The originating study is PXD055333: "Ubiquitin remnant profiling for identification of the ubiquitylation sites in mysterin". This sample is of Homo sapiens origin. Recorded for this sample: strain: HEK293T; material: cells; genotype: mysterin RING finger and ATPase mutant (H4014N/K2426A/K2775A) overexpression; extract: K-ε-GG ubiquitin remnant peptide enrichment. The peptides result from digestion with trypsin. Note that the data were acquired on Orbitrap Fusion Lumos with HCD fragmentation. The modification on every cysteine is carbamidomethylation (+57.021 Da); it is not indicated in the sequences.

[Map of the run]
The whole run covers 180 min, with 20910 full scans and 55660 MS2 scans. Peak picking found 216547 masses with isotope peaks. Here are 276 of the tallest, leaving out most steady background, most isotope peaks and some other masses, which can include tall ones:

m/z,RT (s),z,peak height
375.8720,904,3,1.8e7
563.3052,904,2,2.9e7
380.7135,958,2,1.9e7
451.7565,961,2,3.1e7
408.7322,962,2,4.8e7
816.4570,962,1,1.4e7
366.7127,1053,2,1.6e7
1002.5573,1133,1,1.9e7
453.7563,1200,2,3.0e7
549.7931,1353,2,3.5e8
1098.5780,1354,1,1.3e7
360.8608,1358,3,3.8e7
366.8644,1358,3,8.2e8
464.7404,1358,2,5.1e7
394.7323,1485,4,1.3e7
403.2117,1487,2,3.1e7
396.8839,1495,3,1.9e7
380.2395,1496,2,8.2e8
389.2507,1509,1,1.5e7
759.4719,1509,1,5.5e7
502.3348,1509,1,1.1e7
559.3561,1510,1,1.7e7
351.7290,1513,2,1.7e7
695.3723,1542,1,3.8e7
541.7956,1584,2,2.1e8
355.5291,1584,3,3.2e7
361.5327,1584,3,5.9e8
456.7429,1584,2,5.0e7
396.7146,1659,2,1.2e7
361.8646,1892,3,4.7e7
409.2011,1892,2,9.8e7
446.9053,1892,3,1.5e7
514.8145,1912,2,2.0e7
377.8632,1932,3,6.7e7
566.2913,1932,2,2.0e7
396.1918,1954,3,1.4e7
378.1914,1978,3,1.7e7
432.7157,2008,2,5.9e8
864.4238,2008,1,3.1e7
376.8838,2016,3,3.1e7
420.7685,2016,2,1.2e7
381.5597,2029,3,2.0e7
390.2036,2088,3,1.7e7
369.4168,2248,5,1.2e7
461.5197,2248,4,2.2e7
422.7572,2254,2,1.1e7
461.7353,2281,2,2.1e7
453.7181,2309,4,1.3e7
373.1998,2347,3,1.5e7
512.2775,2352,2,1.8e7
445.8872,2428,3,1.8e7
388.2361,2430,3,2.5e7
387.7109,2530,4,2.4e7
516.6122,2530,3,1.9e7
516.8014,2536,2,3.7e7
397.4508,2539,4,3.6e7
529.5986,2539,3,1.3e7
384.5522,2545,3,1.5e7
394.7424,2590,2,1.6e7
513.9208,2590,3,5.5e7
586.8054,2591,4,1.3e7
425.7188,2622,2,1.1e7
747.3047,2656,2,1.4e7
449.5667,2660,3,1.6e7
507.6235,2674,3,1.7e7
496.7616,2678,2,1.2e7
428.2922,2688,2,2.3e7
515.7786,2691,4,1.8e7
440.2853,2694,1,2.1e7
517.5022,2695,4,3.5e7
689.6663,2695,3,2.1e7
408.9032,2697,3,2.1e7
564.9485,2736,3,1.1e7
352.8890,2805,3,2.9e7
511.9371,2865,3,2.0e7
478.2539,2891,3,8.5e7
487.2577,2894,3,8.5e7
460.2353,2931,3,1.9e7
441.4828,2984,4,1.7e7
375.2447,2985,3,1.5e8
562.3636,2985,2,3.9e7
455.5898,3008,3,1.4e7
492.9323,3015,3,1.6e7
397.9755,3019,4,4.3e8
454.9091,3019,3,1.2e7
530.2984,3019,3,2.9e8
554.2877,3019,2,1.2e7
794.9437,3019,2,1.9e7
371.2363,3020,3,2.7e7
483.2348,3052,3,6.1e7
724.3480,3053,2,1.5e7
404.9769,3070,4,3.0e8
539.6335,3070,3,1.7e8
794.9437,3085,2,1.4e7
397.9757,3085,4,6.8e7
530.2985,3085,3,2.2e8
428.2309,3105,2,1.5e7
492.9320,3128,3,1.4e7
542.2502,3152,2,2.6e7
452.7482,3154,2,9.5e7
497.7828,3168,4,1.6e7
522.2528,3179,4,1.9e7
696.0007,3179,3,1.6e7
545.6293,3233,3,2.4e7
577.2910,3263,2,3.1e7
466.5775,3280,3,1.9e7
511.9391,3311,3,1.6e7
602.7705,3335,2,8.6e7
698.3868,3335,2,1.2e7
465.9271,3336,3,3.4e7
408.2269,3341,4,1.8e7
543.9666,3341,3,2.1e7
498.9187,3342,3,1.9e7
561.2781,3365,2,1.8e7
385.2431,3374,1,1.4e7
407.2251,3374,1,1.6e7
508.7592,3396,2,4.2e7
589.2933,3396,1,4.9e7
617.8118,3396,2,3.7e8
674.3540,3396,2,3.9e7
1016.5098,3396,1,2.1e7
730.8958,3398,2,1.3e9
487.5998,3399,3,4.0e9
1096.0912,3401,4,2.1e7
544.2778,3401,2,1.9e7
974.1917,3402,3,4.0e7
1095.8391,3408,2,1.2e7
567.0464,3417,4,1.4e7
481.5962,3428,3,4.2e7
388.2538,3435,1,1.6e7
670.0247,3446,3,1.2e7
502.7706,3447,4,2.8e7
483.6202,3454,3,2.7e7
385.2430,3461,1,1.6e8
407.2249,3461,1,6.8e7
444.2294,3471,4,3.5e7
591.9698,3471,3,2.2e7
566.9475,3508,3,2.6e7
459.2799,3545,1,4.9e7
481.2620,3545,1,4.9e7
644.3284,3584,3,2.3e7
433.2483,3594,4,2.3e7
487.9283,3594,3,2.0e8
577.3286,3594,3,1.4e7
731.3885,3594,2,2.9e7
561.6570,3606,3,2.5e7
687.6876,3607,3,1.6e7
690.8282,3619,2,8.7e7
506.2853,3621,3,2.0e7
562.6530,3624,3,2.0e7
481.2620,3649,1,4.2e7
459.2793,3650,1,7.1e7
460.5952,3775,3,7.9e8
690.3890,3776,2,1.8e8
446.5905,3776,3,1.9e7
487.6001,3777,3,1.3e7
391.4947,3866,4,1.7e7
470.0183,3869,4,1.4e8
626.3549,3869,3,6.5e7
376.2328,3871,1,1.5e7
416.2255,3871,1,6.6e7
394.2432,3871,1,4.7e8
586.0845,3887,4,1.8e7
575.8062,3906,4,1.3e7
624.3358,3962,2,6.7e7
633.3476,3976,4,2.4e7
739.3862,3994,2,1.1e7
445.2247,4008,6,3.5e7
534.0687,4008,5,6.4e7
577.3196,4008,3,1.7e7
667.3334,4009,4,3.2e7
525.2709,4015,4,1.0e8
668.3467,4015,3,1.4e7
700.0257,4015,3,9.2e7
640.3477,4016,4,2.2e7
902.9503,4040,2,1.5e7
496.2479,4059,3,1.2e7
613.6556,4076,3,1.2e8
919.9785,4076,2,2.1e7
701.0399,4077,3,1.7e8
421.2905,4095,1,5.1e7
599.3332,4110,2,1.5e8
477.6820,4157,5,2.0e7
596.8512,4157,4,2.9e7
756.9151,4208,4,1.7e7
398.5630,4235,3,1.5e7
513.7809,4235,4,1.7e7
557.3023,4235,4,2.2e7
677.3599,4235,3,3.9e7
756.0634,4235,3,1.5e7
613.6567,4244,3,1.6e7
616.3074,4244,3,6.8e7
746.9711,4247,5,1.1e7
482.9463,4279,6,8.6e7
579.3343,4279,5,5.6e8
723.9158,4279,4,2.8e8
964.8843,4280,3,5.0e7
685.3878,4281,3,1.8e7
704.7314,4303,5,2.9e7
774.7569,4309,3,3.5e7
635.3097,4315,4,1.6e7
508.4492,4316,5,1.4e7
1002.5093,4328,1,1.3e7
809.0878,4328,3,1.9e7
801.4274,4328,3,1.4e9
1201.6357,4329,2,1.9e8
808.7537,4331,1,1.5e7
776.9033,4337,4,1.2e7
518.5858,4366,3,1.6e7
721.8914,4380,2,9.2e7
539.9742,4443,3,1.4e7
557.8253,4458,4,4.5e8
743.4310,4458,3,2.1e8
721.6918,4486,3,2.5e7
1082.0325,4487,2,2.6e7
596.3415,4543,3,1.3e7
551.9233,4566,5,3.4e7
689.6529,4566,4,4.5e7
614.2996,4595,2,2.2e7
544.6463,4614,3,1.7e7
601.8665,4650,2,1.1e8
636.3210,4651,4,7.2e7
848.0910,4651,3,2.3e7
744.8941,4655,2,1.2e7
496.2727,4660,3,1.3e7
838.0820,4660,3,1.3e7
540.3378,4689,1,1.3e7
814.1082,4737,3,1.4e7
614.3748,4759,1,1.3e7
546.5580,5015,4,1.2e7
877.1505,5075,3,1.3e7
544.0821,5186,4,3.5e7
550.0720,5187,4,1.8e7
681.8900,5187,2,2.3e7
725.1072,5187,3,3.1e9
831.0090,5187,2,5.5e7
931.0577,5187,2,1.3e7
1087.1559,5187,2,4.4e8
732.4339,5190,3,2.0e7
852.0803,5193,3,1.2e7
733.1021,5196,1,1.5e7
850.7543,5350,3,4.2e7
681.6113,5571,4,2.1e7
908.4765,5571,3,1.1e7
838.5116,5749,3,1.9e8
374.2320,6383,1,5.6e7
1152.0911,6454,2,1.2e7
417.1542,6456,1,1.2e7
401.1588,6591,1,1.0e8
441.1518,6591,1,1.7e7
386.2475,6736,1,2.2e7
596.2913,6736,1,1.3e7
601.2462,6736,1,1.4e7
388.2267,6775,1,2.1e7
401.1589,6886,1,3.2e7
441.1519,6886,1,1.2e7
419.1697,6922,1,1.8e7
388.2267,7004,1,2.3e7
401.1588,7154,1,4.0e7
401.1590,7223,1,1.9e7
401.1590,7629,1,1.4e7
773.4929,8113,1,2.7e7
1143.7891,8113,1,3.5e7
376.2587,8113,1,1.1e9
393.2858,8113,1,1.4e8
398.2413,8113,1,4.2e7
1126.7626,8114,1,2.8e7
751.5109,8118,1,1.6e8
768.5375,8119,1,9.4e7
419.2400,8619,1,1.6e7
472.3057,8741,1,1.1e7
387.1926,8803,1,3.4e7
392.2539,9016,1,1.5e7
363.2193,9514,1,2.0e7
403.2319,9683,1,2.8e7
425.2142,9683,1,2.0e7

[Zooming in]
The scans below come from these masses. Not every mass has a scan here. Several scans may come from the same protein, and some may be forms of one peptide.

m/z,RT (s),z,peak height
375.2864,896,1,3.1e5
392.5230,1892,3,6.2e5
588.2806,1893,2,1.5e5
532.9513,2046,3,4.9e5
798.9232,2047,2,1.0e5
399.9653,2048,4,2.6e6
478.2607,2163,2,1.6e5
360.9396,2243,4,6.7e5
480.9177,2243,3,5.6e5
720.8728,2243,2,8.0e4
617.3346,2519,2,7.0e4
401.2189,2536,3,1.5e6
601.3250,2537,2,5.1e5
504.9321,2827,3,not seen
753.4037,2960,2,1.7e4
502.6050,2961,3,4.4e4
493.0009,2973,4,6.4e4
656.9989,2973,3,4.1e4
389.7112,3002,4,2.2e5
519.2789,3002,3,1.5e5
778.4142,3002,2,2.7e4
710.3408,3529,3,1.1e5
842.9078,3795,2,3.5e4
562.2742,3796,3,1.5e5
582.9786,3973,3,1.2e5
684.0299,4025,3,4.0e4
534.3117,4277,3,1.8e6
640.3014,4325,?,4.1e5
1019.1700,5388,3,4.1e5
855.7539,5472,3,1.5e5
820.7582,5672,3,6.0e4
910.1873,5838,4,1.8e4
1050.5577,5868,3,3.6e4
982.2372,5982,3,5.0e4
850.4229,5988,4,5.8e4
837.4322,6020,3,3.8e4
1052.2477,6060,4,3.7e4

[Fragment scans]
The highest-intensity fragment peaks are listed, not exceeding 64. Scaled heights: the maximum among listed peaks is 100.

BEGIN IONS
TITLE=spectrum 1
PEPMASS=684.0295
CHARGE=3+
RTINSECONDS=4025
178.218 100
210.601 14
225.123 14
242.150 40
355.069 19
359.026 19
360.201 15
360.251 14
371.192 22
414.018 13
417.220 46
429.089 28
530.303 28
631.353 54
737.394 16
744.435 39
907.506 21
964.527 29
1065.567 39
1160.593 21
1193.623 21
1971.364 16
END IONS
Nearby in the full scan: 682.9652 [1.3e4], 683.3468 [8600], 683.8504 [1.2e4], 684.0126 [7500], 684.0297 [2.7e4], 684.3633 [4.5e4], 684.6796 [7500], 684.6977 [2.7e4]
Peptide: LQEIMK[+114.0429]QTGYLTIGGQR - 0.99
Protein: Dual specificity mitogen-activated protein kinase kinase 7 (MAP2K7, O14733)
Marked peaks: 225.123 b2-NH3; 242.150 b2; 360.201 y3; 371.192 b3; 417.220 y4; 530.303 y5; 631.353 y6; 744.435 y7; 907.506 y8; 964.527 y9; 1065.567 y10; 1193.623 y11

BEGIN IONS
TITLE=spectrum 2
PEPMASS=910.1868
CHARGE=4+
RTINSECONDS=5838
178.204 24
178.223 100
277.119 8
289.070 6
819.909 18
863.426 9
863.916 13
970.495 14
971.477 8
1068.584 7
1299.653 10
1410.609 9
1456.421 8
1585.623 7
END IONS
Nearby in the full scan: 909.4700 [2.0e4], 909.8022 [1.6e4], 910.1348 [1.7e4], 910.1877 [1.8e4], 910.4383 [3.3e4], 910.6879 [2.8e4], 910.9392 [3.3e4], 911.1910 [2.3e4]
Peptide: EFAYGGHPYPFSGIFEISPGNASELGETFK[+114.0429]FK - 0.55
Protein: Deubiquitinase DESI2 (DESI2, Q9BSY9), if the peptide is right
Marked peaks: 277.119 b2; 819.909 y14(2+); 863.426 y15(2+); 970.495 y7; 1299.653 y10; 1410.609 b13

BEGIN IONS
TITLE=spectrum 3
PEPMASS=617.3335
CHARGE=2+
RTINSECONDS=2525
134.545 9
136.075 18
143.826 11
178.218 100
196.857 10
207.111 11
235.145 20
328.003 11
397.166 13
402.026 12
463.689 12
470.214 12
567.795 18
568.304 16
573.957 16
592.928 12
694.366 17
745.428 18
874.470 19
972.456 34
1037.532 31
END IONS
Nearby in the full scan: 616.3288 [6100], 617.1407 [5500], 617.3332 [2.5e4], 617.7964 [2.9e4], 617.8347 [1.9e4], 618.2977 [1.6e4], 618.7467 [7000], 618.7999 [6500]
Peptide: VPYETLNK[+114.0429]R - 0.99
Protein: E3 ubiquitin-protein transferase MAEA (MAEA, Q7L5Y9)
Marked peaks: 136.075 immonium Y; 567.795 y8(2+); 745.428 y5; 874.470 y6; 1037.532 y7

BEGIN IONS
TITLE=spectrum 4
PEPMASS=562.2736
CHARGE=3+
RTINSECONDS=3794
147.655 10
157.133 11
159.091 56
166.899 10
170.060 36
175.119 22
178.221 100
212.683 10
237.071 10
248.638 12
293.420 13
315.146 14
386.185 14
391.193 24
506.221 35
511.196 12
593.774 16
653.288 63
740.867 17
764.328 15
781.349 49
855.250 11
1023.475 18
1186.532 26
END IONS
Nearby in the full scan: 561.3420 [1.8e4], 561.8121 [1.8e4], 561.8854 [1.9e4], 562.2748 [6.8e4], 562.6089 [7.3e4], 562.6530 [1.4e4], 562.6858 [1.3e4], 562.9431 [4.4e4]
Peptide: WQAIYK[+114.0429]QFDTDR - 0.99
Protein: Calpain small subunit 1 (CAPNS1, P04632)
Marked peaks: 159.091 immonium W; 175.119 y1; 315.146 b2; 386.185 b3; 391.193 y3; 506.221 y4; 593.774 y8(2+); 653.288 y5; 740.867 y11-H2O(2+); 764.328 y6-NH3; 781.349 y6; 1023.475 y7; 1186.532 y8

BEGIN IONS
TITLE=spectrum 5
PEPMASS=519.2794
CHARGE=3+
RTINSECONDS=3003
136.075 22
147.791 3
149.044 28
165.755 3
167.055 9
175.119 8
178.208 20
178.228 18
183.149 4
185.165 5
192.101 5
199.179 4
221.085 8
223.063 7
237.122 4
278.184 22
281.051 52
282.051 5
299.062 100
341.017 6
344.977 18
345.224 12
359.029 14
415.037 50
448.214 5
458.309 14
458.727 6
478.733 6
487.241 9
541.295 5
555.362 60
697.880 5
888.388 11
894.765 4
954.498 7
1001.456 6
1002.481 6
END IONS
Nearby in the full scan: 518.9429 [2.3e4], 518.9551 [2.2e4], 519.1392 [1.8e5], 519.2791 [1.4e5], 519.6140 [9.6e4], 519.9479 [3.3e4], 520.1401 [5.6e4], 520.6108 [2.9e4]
Peptide: YTEHK[+114.0429]DIPLGIR - 0.90
Protein: Nuclear protein localization protein 4 homolog (NPLOC4, Q8TAT6)
Marked peaks: 136.075 immonium Y; 175.119 y1; 237.122 a2; 278.184 y5(2+); 345.224 y3; 458.309 y4; 555.362 y5; 888.388 b6

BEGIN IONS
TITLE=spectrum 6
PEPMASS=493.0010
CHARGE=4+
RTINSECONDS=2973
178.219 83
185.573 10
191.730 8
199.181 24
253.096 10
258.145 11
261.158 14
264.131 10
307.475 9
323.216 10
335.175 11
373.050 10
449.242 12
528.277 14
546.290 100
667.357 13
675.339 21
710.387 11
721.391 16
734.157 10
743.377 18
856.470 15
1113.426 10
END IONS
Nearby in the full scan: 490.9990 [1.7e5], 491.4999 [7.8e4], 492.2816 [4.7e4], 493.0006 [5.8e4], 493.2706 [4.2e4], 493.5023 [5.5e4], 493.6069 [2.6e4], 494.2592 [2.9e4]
Peptide: ILDHLEVSCNK[+114.0429]PSTNK - 0.90
Protein: HAUS augmin-like complex subunit 6 (HAUS6, Q7Z4H7)
Marked peaks: 199.181 a2; 261.158 y2; 449.242 y4; 528.277 y5-H2O; 546.290 y5; 721.391 b6

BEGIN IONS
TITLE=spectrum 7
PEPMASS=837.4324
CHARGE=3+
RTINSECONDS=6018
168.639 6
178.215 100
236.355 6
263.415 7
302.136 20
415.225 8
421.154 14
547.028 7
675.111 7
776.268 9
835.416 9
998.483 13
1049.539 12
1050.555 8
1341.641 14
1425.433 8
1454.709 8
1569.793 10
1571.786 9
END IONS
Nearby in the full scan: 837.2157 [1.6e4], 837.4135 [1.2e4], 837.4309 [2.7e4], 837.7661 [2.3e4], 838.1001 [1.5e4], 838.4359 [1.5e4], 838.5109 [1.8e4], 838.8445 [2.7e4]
Peptide: SDVLLGTAALDIYETLK[+114.0429]SNNMK - 0.85
Protein: E3 ubiquitin-protein ligase Itchy homolog (ITCH, Q96J02)
Marked peaks: 302.136 b3; 415.225 b4; 835.416 y6; 1049.539 y8; 1341.641 y10; 1454.709 y11

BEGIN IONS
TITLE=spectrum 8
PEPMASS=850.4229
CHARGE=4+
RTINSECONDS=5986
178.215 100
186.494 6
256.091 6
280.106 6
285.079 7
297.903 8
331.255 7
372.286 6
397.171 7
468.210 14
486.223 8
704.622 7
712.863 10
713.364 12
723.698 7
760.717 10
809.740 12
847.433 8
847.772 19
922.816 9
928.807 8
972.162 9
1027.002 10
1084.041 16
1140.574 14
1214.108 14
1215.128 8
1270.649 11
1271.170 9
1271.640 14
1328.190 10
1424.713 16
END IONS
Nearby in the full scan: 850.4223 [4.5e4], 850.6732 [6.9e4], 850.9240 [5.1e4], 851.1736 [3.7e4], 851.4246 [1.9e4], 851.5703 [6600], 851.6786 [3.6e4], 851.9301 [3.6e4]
Peptide: [+42.0106]-AVDSAMELLFLDTFK[+114.0429]HPSAEQSSHIDVVR - 0.60
Protein: Protein virilizer homolog (VIRMA, Q69YN4), if the peptide is right
Marked peaks: 397.171 b4-H2O; 468.210 b5-H2O; 486.223 b5; 712.863 y13(2+); 713.364 y13(2+) iso1; 760.717 y19(3+); 809.740 y20(3+); 847.433 y21(3+); 847.772 y21(3+) iso1; 1140.574 y19(2+); 1214.108 y20(2+); 1270.649 y21(2+); 1424.713 y13

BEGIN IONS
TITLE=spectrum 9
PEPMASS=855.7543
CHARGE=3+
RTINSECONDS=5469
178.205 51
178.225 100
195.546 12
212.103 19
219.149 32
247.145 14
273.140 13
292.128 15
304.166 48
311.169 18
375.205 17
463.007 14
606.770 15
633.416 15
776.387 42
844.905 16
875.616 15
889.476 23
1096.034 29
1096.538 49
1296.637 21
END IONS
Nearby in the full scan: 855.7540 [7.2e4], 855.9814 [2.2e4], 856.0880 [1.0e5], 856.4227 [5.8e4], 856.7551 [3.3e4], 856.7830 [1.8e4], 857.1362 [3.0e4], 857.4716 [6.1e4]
Peptide: VFGAPNVVEDEIDQYLSK[+114.0429]QDGK - 0.55
Protein: Nuclear protein localization protein 4 homolog (NPLOC4, Q8TAT6), if the peptide is right
Marked peaks: 219.149 a2; 247.145 b2; 304.166 b3; 375.205 b4; 776.387 y6; 889.476 y7; 1096.034 y18(2+); 1096.538 y18(2+) iso1

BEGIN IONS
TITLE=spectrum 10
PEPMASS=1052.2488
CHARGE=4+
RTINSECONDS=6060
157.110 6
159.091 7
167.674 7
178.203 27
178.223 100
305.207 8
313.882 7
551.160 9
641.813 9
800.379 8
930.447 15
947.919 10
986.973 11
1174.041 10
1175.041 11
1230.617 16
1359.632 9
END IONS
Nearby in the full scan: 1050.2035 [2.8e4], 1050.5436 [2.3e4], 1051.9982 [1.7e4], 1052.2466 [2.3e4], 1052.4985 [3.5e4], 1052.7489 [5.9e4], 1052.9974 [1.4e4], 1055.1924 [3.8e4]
Peptide: IEK[+114.0429]ATDGSLQSEDWALNMEICDIINETEEGPKDALR via the M+1 peak - 0.55
Protein: Target of Myb1 membrane trafficking protein (TOM1, O60784), if the peptide is right
Marked peaks: 157.110 y1-H2O; 159.091 immonium W; 930.447 y16(2+); 986.973 b17(2+); 1174.041 y20(2+)

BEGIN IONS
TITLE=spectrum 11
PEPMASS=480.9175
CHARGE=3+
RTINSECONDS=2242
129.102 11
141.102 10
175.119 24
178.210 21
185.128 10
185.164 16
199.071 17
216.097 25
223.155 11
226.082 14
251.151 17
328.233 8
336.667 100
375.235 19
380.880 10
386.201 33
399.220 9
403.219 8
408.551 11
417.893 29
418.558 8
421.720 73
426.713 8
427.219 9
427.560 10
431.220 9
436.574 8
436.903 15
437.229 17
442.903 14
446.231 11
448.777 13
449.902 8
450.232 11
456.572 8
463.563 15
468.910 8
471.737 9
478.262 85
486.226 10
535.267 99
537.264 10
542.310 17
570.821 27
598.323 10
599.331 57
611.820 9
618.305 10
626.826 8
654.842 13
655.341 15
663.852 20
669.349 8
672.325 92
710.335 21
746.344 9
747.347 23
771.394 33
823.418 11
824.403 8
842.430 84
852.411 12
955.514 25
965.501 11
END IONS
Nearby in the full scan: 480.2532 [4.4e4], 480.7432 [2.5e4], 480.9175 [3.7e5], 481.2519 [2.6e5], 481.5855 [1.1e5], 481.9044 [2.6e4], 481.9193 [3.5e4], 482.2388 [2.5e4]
Peptide: NEK[+114.0429]IAVHCTVR - 0.99
Protein: Large ribosomal subunit protein uL5 (RPL11, P62913)
Marked peaks: 175.119 y1; 185.128 internal IA; 216.097 a2; 226.082 b2-H2O; 336.667 y5(2+); 375.235 y3; 386.201 y6(2+); 421.720 y7(2+); 442.903 y10(3+); 478.262 y8(2+); 535.267 y4; 599.331 y9(2+); 654.842 y10-H2O(2+); 655.341 y10-NH3(2+); 663.852 y10(2+); 672.325 y5; 771.394 y6; 842.430 y7; 955.514 y8

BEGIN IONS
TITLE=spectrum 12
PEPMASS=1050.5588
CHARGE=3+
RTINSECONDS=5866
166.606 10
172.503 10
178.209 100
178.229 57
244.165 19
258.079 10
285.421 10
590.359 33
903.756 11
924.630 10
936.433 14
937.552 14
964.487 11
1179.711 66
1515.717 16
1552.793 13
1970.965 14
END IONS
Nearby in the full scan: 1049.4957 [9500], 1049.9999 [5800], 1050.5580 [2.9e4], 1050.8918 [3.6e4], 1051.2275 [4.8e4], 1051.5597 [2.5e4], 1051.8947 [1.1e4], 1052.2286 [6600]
Peptide: DKLDGNELDLSLSDLNEVPVK[+114.0429]ELAALPK - 0.60
Protein: Leucine-rich repeat-containing protein 59 (LRRC59, Q96AG4), if the peptide is right
Marked peaks: 244.165 y2; 590.359 y10(2+); 1179.711 y10; 1515.717 b14; 1970.965 b18

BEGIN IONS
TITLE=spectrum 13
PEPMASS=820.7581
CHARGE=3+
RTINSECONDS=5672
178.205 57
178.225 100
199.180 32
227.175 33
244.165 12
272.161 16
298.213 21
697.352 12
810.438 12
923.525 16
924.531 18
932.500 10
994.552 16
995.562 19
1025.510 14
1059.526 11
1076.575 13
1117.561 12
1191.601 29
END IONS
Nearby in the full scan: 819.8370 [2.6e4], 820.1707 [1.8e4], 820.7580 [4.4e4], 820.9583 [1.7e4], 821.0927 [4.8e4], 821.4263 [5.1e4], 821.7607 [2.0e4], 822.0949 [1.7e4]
Peptide: LLALGQGAWDMIDSQVFK[+114.0429]EPK - 0.85
Protein: Negative elongation factor B (NELFB, Q8WX92)
Marked peaks: 199.180 a2; 227.175 b2; 244.165 y2; 298.213 b3; 1076.575 y8; 1117.561 y19(2+); 1191.601 y9

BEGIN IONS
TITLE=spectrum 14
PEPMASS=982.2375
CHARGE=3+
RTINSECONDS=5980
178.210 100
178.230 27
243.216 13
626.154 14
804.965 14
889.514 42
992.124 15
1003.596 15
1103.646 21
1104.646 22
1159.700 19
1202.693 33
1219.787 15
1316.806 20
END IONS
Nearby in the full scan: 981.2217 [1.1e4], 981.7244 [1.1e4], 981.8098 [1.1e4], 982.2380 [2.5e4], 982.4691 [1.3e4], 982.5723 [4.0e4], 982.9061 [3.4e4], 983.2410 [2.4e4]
Peptide: LVNLQHLDLLNNK[+114.0429]LVTLPVSFAQLK - 0.60
Protein: Leucine-rich repeat-containing protein 59 (LRRC59, Q96AG4), if the peptide is right
Marked peaks: 889.514 y8; 1103.646 y10; 1104.646 y10 iso1; 1159.700 b10; 1202.693 y11

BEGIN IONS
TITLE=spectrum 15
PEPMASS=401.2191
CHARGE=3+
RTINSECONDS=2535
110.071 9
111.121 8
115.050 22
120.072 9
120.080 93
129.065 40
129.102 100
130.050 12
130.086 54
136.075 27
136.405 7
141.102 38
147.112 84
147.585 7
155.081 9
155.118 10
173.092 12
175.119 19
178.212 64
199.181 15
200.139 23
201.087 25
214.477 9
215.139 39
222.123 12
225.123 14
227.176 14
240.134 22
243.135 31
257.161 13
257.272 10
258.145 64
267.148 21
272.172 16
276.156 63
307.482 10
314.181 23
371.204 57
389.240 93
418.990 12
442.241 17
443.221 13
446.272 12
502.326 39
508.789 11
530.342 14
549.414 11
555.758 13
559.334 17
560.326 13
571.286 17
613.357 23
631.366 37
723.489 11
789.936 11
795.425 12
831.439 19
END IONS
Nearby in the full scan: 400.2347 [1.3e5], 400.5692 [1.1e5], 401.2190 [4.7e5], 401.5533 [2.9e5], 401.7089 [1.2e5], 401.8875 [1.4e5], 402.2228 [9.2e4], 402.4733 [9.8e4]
Peptide: GAK[+114.0429]AEEILEK - 0.99
Protein: Large ribosomal subunit protein uL5 (RPL11, P62913)
Marked peaks: 129.065 b2; 129.102 y1-H2O; 130.086 y1-NH3; 147.112 y1; 173.092 internal AE-CO; 199.181 internal IL-CO; 201.087 internal AE; 215.139 internal EI-CO; 225.123 internal EI-H2O; 227.176 internal IL; 243.135 internal EI; 258.145 y2-H2O; 276.156 y2; 314.181 internal AK[+114.0429]; 371.204 b3; 389.240 y3; 442.241 b4; 443.221 internal K[+114.0429]AE; 502.326 y4; 571.286 b5; 613.357 y5-H2O; 631.366 y5; 831.439 y7

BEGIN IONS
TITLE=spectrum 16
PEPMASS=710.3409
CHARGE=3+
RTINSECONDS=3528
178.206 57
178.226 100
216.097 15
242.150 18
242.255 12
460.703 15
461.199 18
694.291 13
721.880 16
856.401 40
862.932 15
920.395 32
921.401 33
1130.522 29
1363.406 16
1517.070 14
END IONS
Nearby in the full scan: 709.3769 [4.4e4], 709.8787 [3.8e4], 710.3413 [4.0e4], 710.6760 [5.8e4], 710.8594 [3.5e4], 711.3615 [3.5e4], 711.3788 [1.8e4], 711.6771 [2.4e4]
Peptide: SQGQLNEK[+114.0429]PLPEGWEM[+15.9949]R - 0.90
Protein: E3 ubiquitin-protein ligase Itchy homolog (ITCH, Q96J02)
Marked peaks: 216.097 b2; 460.703 y7(2+); 694.291 y5; 856.401 y13-NH3(2+); 920.395 y7; 921.401 y7 iso1; 1130.522 y9

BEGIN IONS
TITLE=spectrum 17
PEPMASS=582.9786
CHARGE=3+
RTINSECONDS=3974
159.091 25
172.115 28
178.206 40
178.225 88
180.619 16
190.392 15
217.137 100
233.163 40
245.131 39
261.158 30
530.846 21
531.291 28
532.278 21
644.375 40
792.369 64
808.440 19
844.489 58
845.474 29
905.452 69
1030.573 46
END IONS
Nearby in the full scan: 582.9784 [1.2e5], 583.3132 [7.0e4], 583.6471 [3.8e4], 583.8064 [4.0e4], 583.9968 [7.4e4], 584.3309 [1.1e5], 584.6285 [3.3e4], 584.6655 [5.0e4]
Peptide: MLETK[+114.0429]WSLLQQQK - 0.99
Protein: Keratin, type II cytoskeletal 8 (KRT8, P05787) (or a close relative)
Marked peaks: 159.091 immonium W; 217.137 a2; 245.131 b2; 531.291 y4; 644.375 y5; 808.440 y12(2+); 844.489 y7; 1030.573 y8

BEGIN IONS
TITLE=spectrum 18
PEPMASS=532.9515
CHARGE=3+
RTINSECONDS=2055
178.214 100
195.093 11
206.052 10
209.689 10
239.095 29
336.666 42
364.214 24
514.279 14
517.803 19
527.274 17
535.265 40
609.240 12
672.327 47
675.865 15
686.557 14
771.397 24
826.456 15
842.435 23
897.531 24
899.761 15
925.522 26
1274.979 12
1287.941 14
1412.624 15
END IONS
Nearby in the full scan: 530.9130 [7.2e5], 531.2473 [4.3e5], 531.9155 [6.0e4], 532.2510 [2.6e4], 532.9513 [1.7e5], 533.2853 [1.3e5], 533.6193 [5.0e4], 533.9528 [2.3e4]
Compared with scan 11, the neutral mass is about 156.10 Da heavier. Shared peaks include scan 11's y4, y5, y5(2+), y6 and y7.
Peptide: RNEK[+114.0429]IAVHCTVR - 0.90
Protein: Large ribosomal subunit protein uL5 (RPL11, P62913)
Marked peaks: 336.666 y5(2+); 527.274 p-NH3(3+); 535.265 y4; 672.327 y5; 771.397 y6; 826.456 b6; 842.435 y7; 897.531 a7; 925.522 b7

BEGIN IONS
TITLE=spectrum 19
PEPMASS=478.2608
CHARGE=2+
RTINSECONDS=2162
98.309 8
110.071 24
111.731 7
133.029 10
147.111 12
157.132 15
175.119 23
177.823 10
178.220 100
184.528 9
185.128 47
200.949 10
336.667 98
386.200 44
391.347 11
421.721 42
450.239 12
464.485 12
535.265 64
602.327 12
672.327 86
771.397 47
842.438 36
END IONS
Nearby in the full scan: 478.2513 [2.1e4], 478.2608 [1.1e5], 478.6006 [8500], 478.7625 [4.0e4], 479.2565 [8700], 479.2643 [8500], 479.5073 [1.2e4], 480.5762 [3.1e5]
Compared with scan 11, the neutral mass is about 485.22 Da lighter. The peaks in common include scan 11's y1, y4, y5, y5(2+), y6, y6(2+), y7 and y7(2+).
Peptide: IAVHCTVR - 0.99
Protein: Large ribosomal subunit protein uL5 (RPL11, P62913)
Marked peaks: 110.071 immonium H; 157.132 a2; 175.119 y1; 185.128 b2; 336.667 y5(2+); 386.200 y6(2+); 421.721 y7(2+); 535.265 y4; 672.327 y5; 771.397 y6; 842.438 y7

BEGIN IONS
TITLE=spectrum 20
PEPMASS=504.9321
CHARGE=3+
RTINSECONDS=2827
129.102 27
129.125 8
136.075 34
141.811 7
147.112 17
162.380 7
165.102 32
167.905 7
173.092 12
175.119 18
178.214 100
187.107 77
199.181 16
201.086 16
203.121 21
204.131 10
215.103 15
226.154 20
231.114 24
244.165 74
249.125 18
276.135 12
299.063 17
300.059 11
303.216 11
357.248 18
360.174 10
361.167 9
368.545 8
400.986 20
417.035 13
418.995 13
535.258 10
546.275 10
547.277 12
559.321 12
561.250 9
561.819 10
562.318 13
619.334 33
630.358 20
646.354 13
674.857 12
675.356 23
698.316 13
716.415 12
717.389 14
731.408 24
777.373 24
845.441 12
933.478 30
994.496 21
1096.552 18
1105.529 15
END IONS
Peptide: FQDTDGK[+114.0429]HLLPK - 0.90
Protein: 6-phosphogluconate dehydrogenase, decarboxylating (PGD, P52209)
Marked peaks: 129.102 y1-H2O; 147.112 y1; 226.154 y2-H2O; 244.165 y2; 276.135 b2; 357.248 y3; 561.819 y9(2+); 562.318 y9(2+) iso1; 619.334 y10(2+); 674.857 y11-NH3(2+)

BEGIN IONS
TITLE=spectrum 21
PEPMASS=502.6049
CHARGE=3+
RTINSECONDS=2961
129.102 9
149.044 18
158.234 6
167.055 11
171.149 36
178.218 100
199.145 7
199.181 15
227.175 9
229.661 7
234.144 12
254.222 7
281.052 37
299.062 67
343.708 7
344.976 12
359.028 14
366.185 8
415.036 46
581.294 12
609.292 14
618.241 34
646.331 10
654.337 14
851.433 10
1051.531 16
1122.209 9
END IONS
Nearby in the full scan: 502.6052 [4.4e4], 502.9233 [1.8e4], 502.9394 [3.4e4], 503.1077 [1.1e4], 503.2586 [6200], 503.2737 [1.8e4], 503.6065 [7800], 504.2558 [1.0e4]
Peptide: VVGAQSLK[+114.0429]EM[+15.9949]VSK - 0.90
Protein: 6-phosphogluconate dehydrogenase, decarboxylating (PGD, P52209)
Marked peaks: 129.102 y1-H2O; 171.149 a2; 199.145 b2; 234.144 y2; 581.294 y9-H2O(2+); 609.292 y5; 654.337 y11(2+); 851.433 y6; 1051.531 y8

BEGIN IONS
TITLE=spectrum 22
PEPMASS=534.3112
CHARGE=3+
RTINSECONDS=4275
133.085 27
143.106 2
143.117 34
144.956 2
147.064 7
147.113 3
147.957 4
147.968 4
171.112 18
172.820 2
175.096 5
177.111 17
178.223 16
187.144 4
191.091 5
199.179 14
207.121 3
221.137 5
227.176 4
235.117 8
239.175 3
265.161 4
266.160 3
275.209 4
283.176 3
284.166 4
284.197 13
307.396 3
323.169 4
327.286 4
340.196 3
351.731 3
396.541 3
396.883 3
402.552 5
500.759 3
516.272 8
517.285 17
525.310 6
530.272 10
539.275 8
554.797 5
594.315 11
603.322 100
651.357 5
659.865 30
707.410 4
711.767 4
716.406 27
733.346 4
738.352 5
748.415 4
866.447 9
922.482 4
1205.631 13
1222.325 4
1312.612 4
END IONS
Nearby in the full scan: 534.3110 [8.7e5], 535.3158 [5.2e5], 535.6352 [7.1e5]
Peptide: no peptide assigned

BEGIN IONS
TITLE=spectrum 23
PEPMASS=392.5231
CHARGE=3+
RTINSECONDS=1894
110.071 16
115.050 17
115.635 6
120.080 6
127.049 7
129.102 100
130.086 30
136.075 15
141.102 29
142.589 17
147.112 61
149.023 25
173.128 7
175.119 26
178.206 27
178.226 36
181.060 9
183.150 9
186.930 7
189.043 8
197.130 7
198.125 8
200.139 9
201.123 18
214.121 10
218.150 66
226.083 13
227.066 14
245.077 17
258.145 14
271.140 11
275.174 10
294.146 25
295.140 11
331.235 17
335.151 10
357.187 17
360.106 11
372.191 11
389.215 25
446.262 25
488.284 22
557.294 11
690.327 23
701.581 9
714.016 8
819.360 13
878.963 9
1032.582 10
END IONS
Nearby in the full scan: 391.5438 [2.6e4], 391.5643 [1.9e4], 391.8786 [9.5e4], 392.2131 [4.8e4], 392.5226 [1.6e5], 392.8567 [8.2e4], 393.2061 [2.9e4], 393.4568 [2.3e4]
Peptide: NK[+114.0429]EDEDIAK - 0.99
Protein: Signal transducing adapter molecule 2 (STAM2, O75886)
Marked peaks: 129.102 y1-H2O; 130.086 y1-NH3; 147.112 y1; 200.139 y2-H2O; 201.123 y2-NH3; 218.150 y2; 331.235 y3; 357.187 b2; 360.106 internal DED; 446.262 y4; 557.294 y5-H2O; 690.327 y6; 819.360 y7

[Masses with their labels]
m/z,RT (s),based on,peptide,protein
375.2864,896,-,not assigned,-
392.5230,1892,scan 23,NK[+114.0429]EDEDIAK,STAM2
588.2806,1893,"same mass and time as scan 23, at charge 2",NK[+114.0429]EDEDIAK,STAM2
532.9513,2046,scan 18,RNEK[+114.0429]IAVHCTVR,RPL11
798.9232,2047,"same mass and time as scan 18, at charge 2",RNEK[+114.0429]IAVHCTVR,RPL11
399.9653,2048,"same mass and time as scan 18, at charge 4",RNEK[+114.0429]IAVHCTVR,RPL11
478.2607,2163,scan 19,IAVHCTVR,RPL11
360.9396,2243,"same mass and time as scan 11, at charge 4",NEK[+114.0429]IAVHCTVR,RPL11
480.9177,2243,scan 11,NEK[+114.0429]IAVHCTVR,RPL11
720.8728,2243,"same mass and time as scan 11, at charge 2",NEK[+114.0429]IAVHCTVR,RPL11
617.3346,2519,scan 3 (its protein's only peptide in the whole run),VPYETLNK[+114.0429]R,MAEA (rests on one peptide)
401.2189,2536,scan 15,GAK[+114.0429]AEEILEK,RPL11
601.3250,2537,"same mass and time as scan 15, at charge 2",GAK[+114.0429]AEEILEK,RPL11
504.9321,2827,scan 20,FQDTDGK[+114.0429]HLLPK,PGD
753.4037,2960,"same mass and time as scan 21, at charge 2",VVGAQSLK[+114.0429]EM[+15.9949]VSK,PGD
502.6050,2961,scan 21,VVGAQSLK[+114.0429]EM[+15.9949]VSK,PGD
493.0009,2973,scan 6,ILDHLEVSCNK[+114.0429]PSTNK,HAUS6
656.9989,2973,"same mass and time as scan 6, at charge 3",ILDHLEVSCNK[+114.0429]PSTNK,HAUS6
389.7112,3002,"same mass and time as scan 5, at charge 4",YTEHK[+114.0429]DIPLGIR,NPLOC4
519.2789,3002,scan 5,YTEHK[+114.0429]DIPLGIR,NPLOC4
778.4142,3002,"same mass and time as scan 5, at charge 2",YTEHK[+114.0429]DIPLGIR,NPLOC4
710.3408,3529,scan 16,SQGQLNEK[+114.0429]PLPEGWEM[+15.9949]R,ITCH
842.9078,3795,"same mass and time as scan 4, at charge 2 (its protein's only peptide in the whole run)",WQAIYK[+114.0429]QFDTDR,CAPNS1 (rests on one peptide)
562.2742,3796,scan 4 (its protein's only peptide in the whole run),WQAIYK[+114.0429]QFDTDR,CAPNS1 (rests on one peptide)
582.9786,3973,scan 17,MLETK[+114.0429]WSLLQQQK,KRT8 (or a close relative)
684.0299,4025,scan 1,LQEIMK[+114.0429]QTGYLTIGGQR,MAP2K7
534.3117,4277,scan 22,not assigned,-
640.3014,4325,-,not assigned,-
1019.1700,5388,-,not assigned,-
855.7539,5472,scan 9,VFGAPNVVEDEIDQYLSK[+114.0429]QDGK (uncertain),"NPLOC4, if the peptide is right"
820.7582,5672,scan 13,LLALGQGAWDMIDSQVFK[+114.0429]EPK,NELFB
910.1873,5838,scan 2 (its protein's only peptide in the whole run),EFAYGGHPYPFSGIFEISPGNASELGETFK[+114.0429]FK (uncertain),"DESI2, if the peptide is right (rests on one peptide)"
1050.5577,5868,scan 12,DKLDGNELDLSLSDLNEVPVK[+114.0429]ELAALPK (uncertain),"LRRC59, if the peptide is right"
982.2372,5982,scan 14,LVNLQHLDLLNNK[+114.0429]LVTLPVSFAQLK (uncertain),"LRRC59, if the peptide is right"
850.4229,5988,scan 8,[+42.0106]-AVDSAMELLFLDTFK[+114.0429]HPSAEQSSHIDVVR (uncertain),"VIRMA, if the peptide is right"
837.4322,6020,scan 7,SDVLLGTAALDIYETLK[+114.0429]SNNMK,ITCH
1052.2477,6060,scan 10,IEK[+114.0429]ATDGSLQSEDWALNMEICDIINETEEGPKDALR via the M+1 peak (uncertain),"TOM1, if the peptide is right"

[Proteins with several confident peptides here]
- Scans 7 and 16: 2 peptides of E3 ubiquitin-protein ligase Itchy homolog (ITCH, Q96J02). These scans cover residues 91-112 and 471-487 of its 903 residues.
- Scans 11, 15, 18 and 19: 4 peptides of Large ribosomal subunit protein uL5 (RPL11, P62913). These scans cover residues 64-85 of its 178 residues.
- Scans 20 and 21: 2 peptides of 6-phosphogluconate dehydrogenase, decarboxylating (PGD, P52209). These scans cover residues 52-64 and 242-253 of its 483 residues.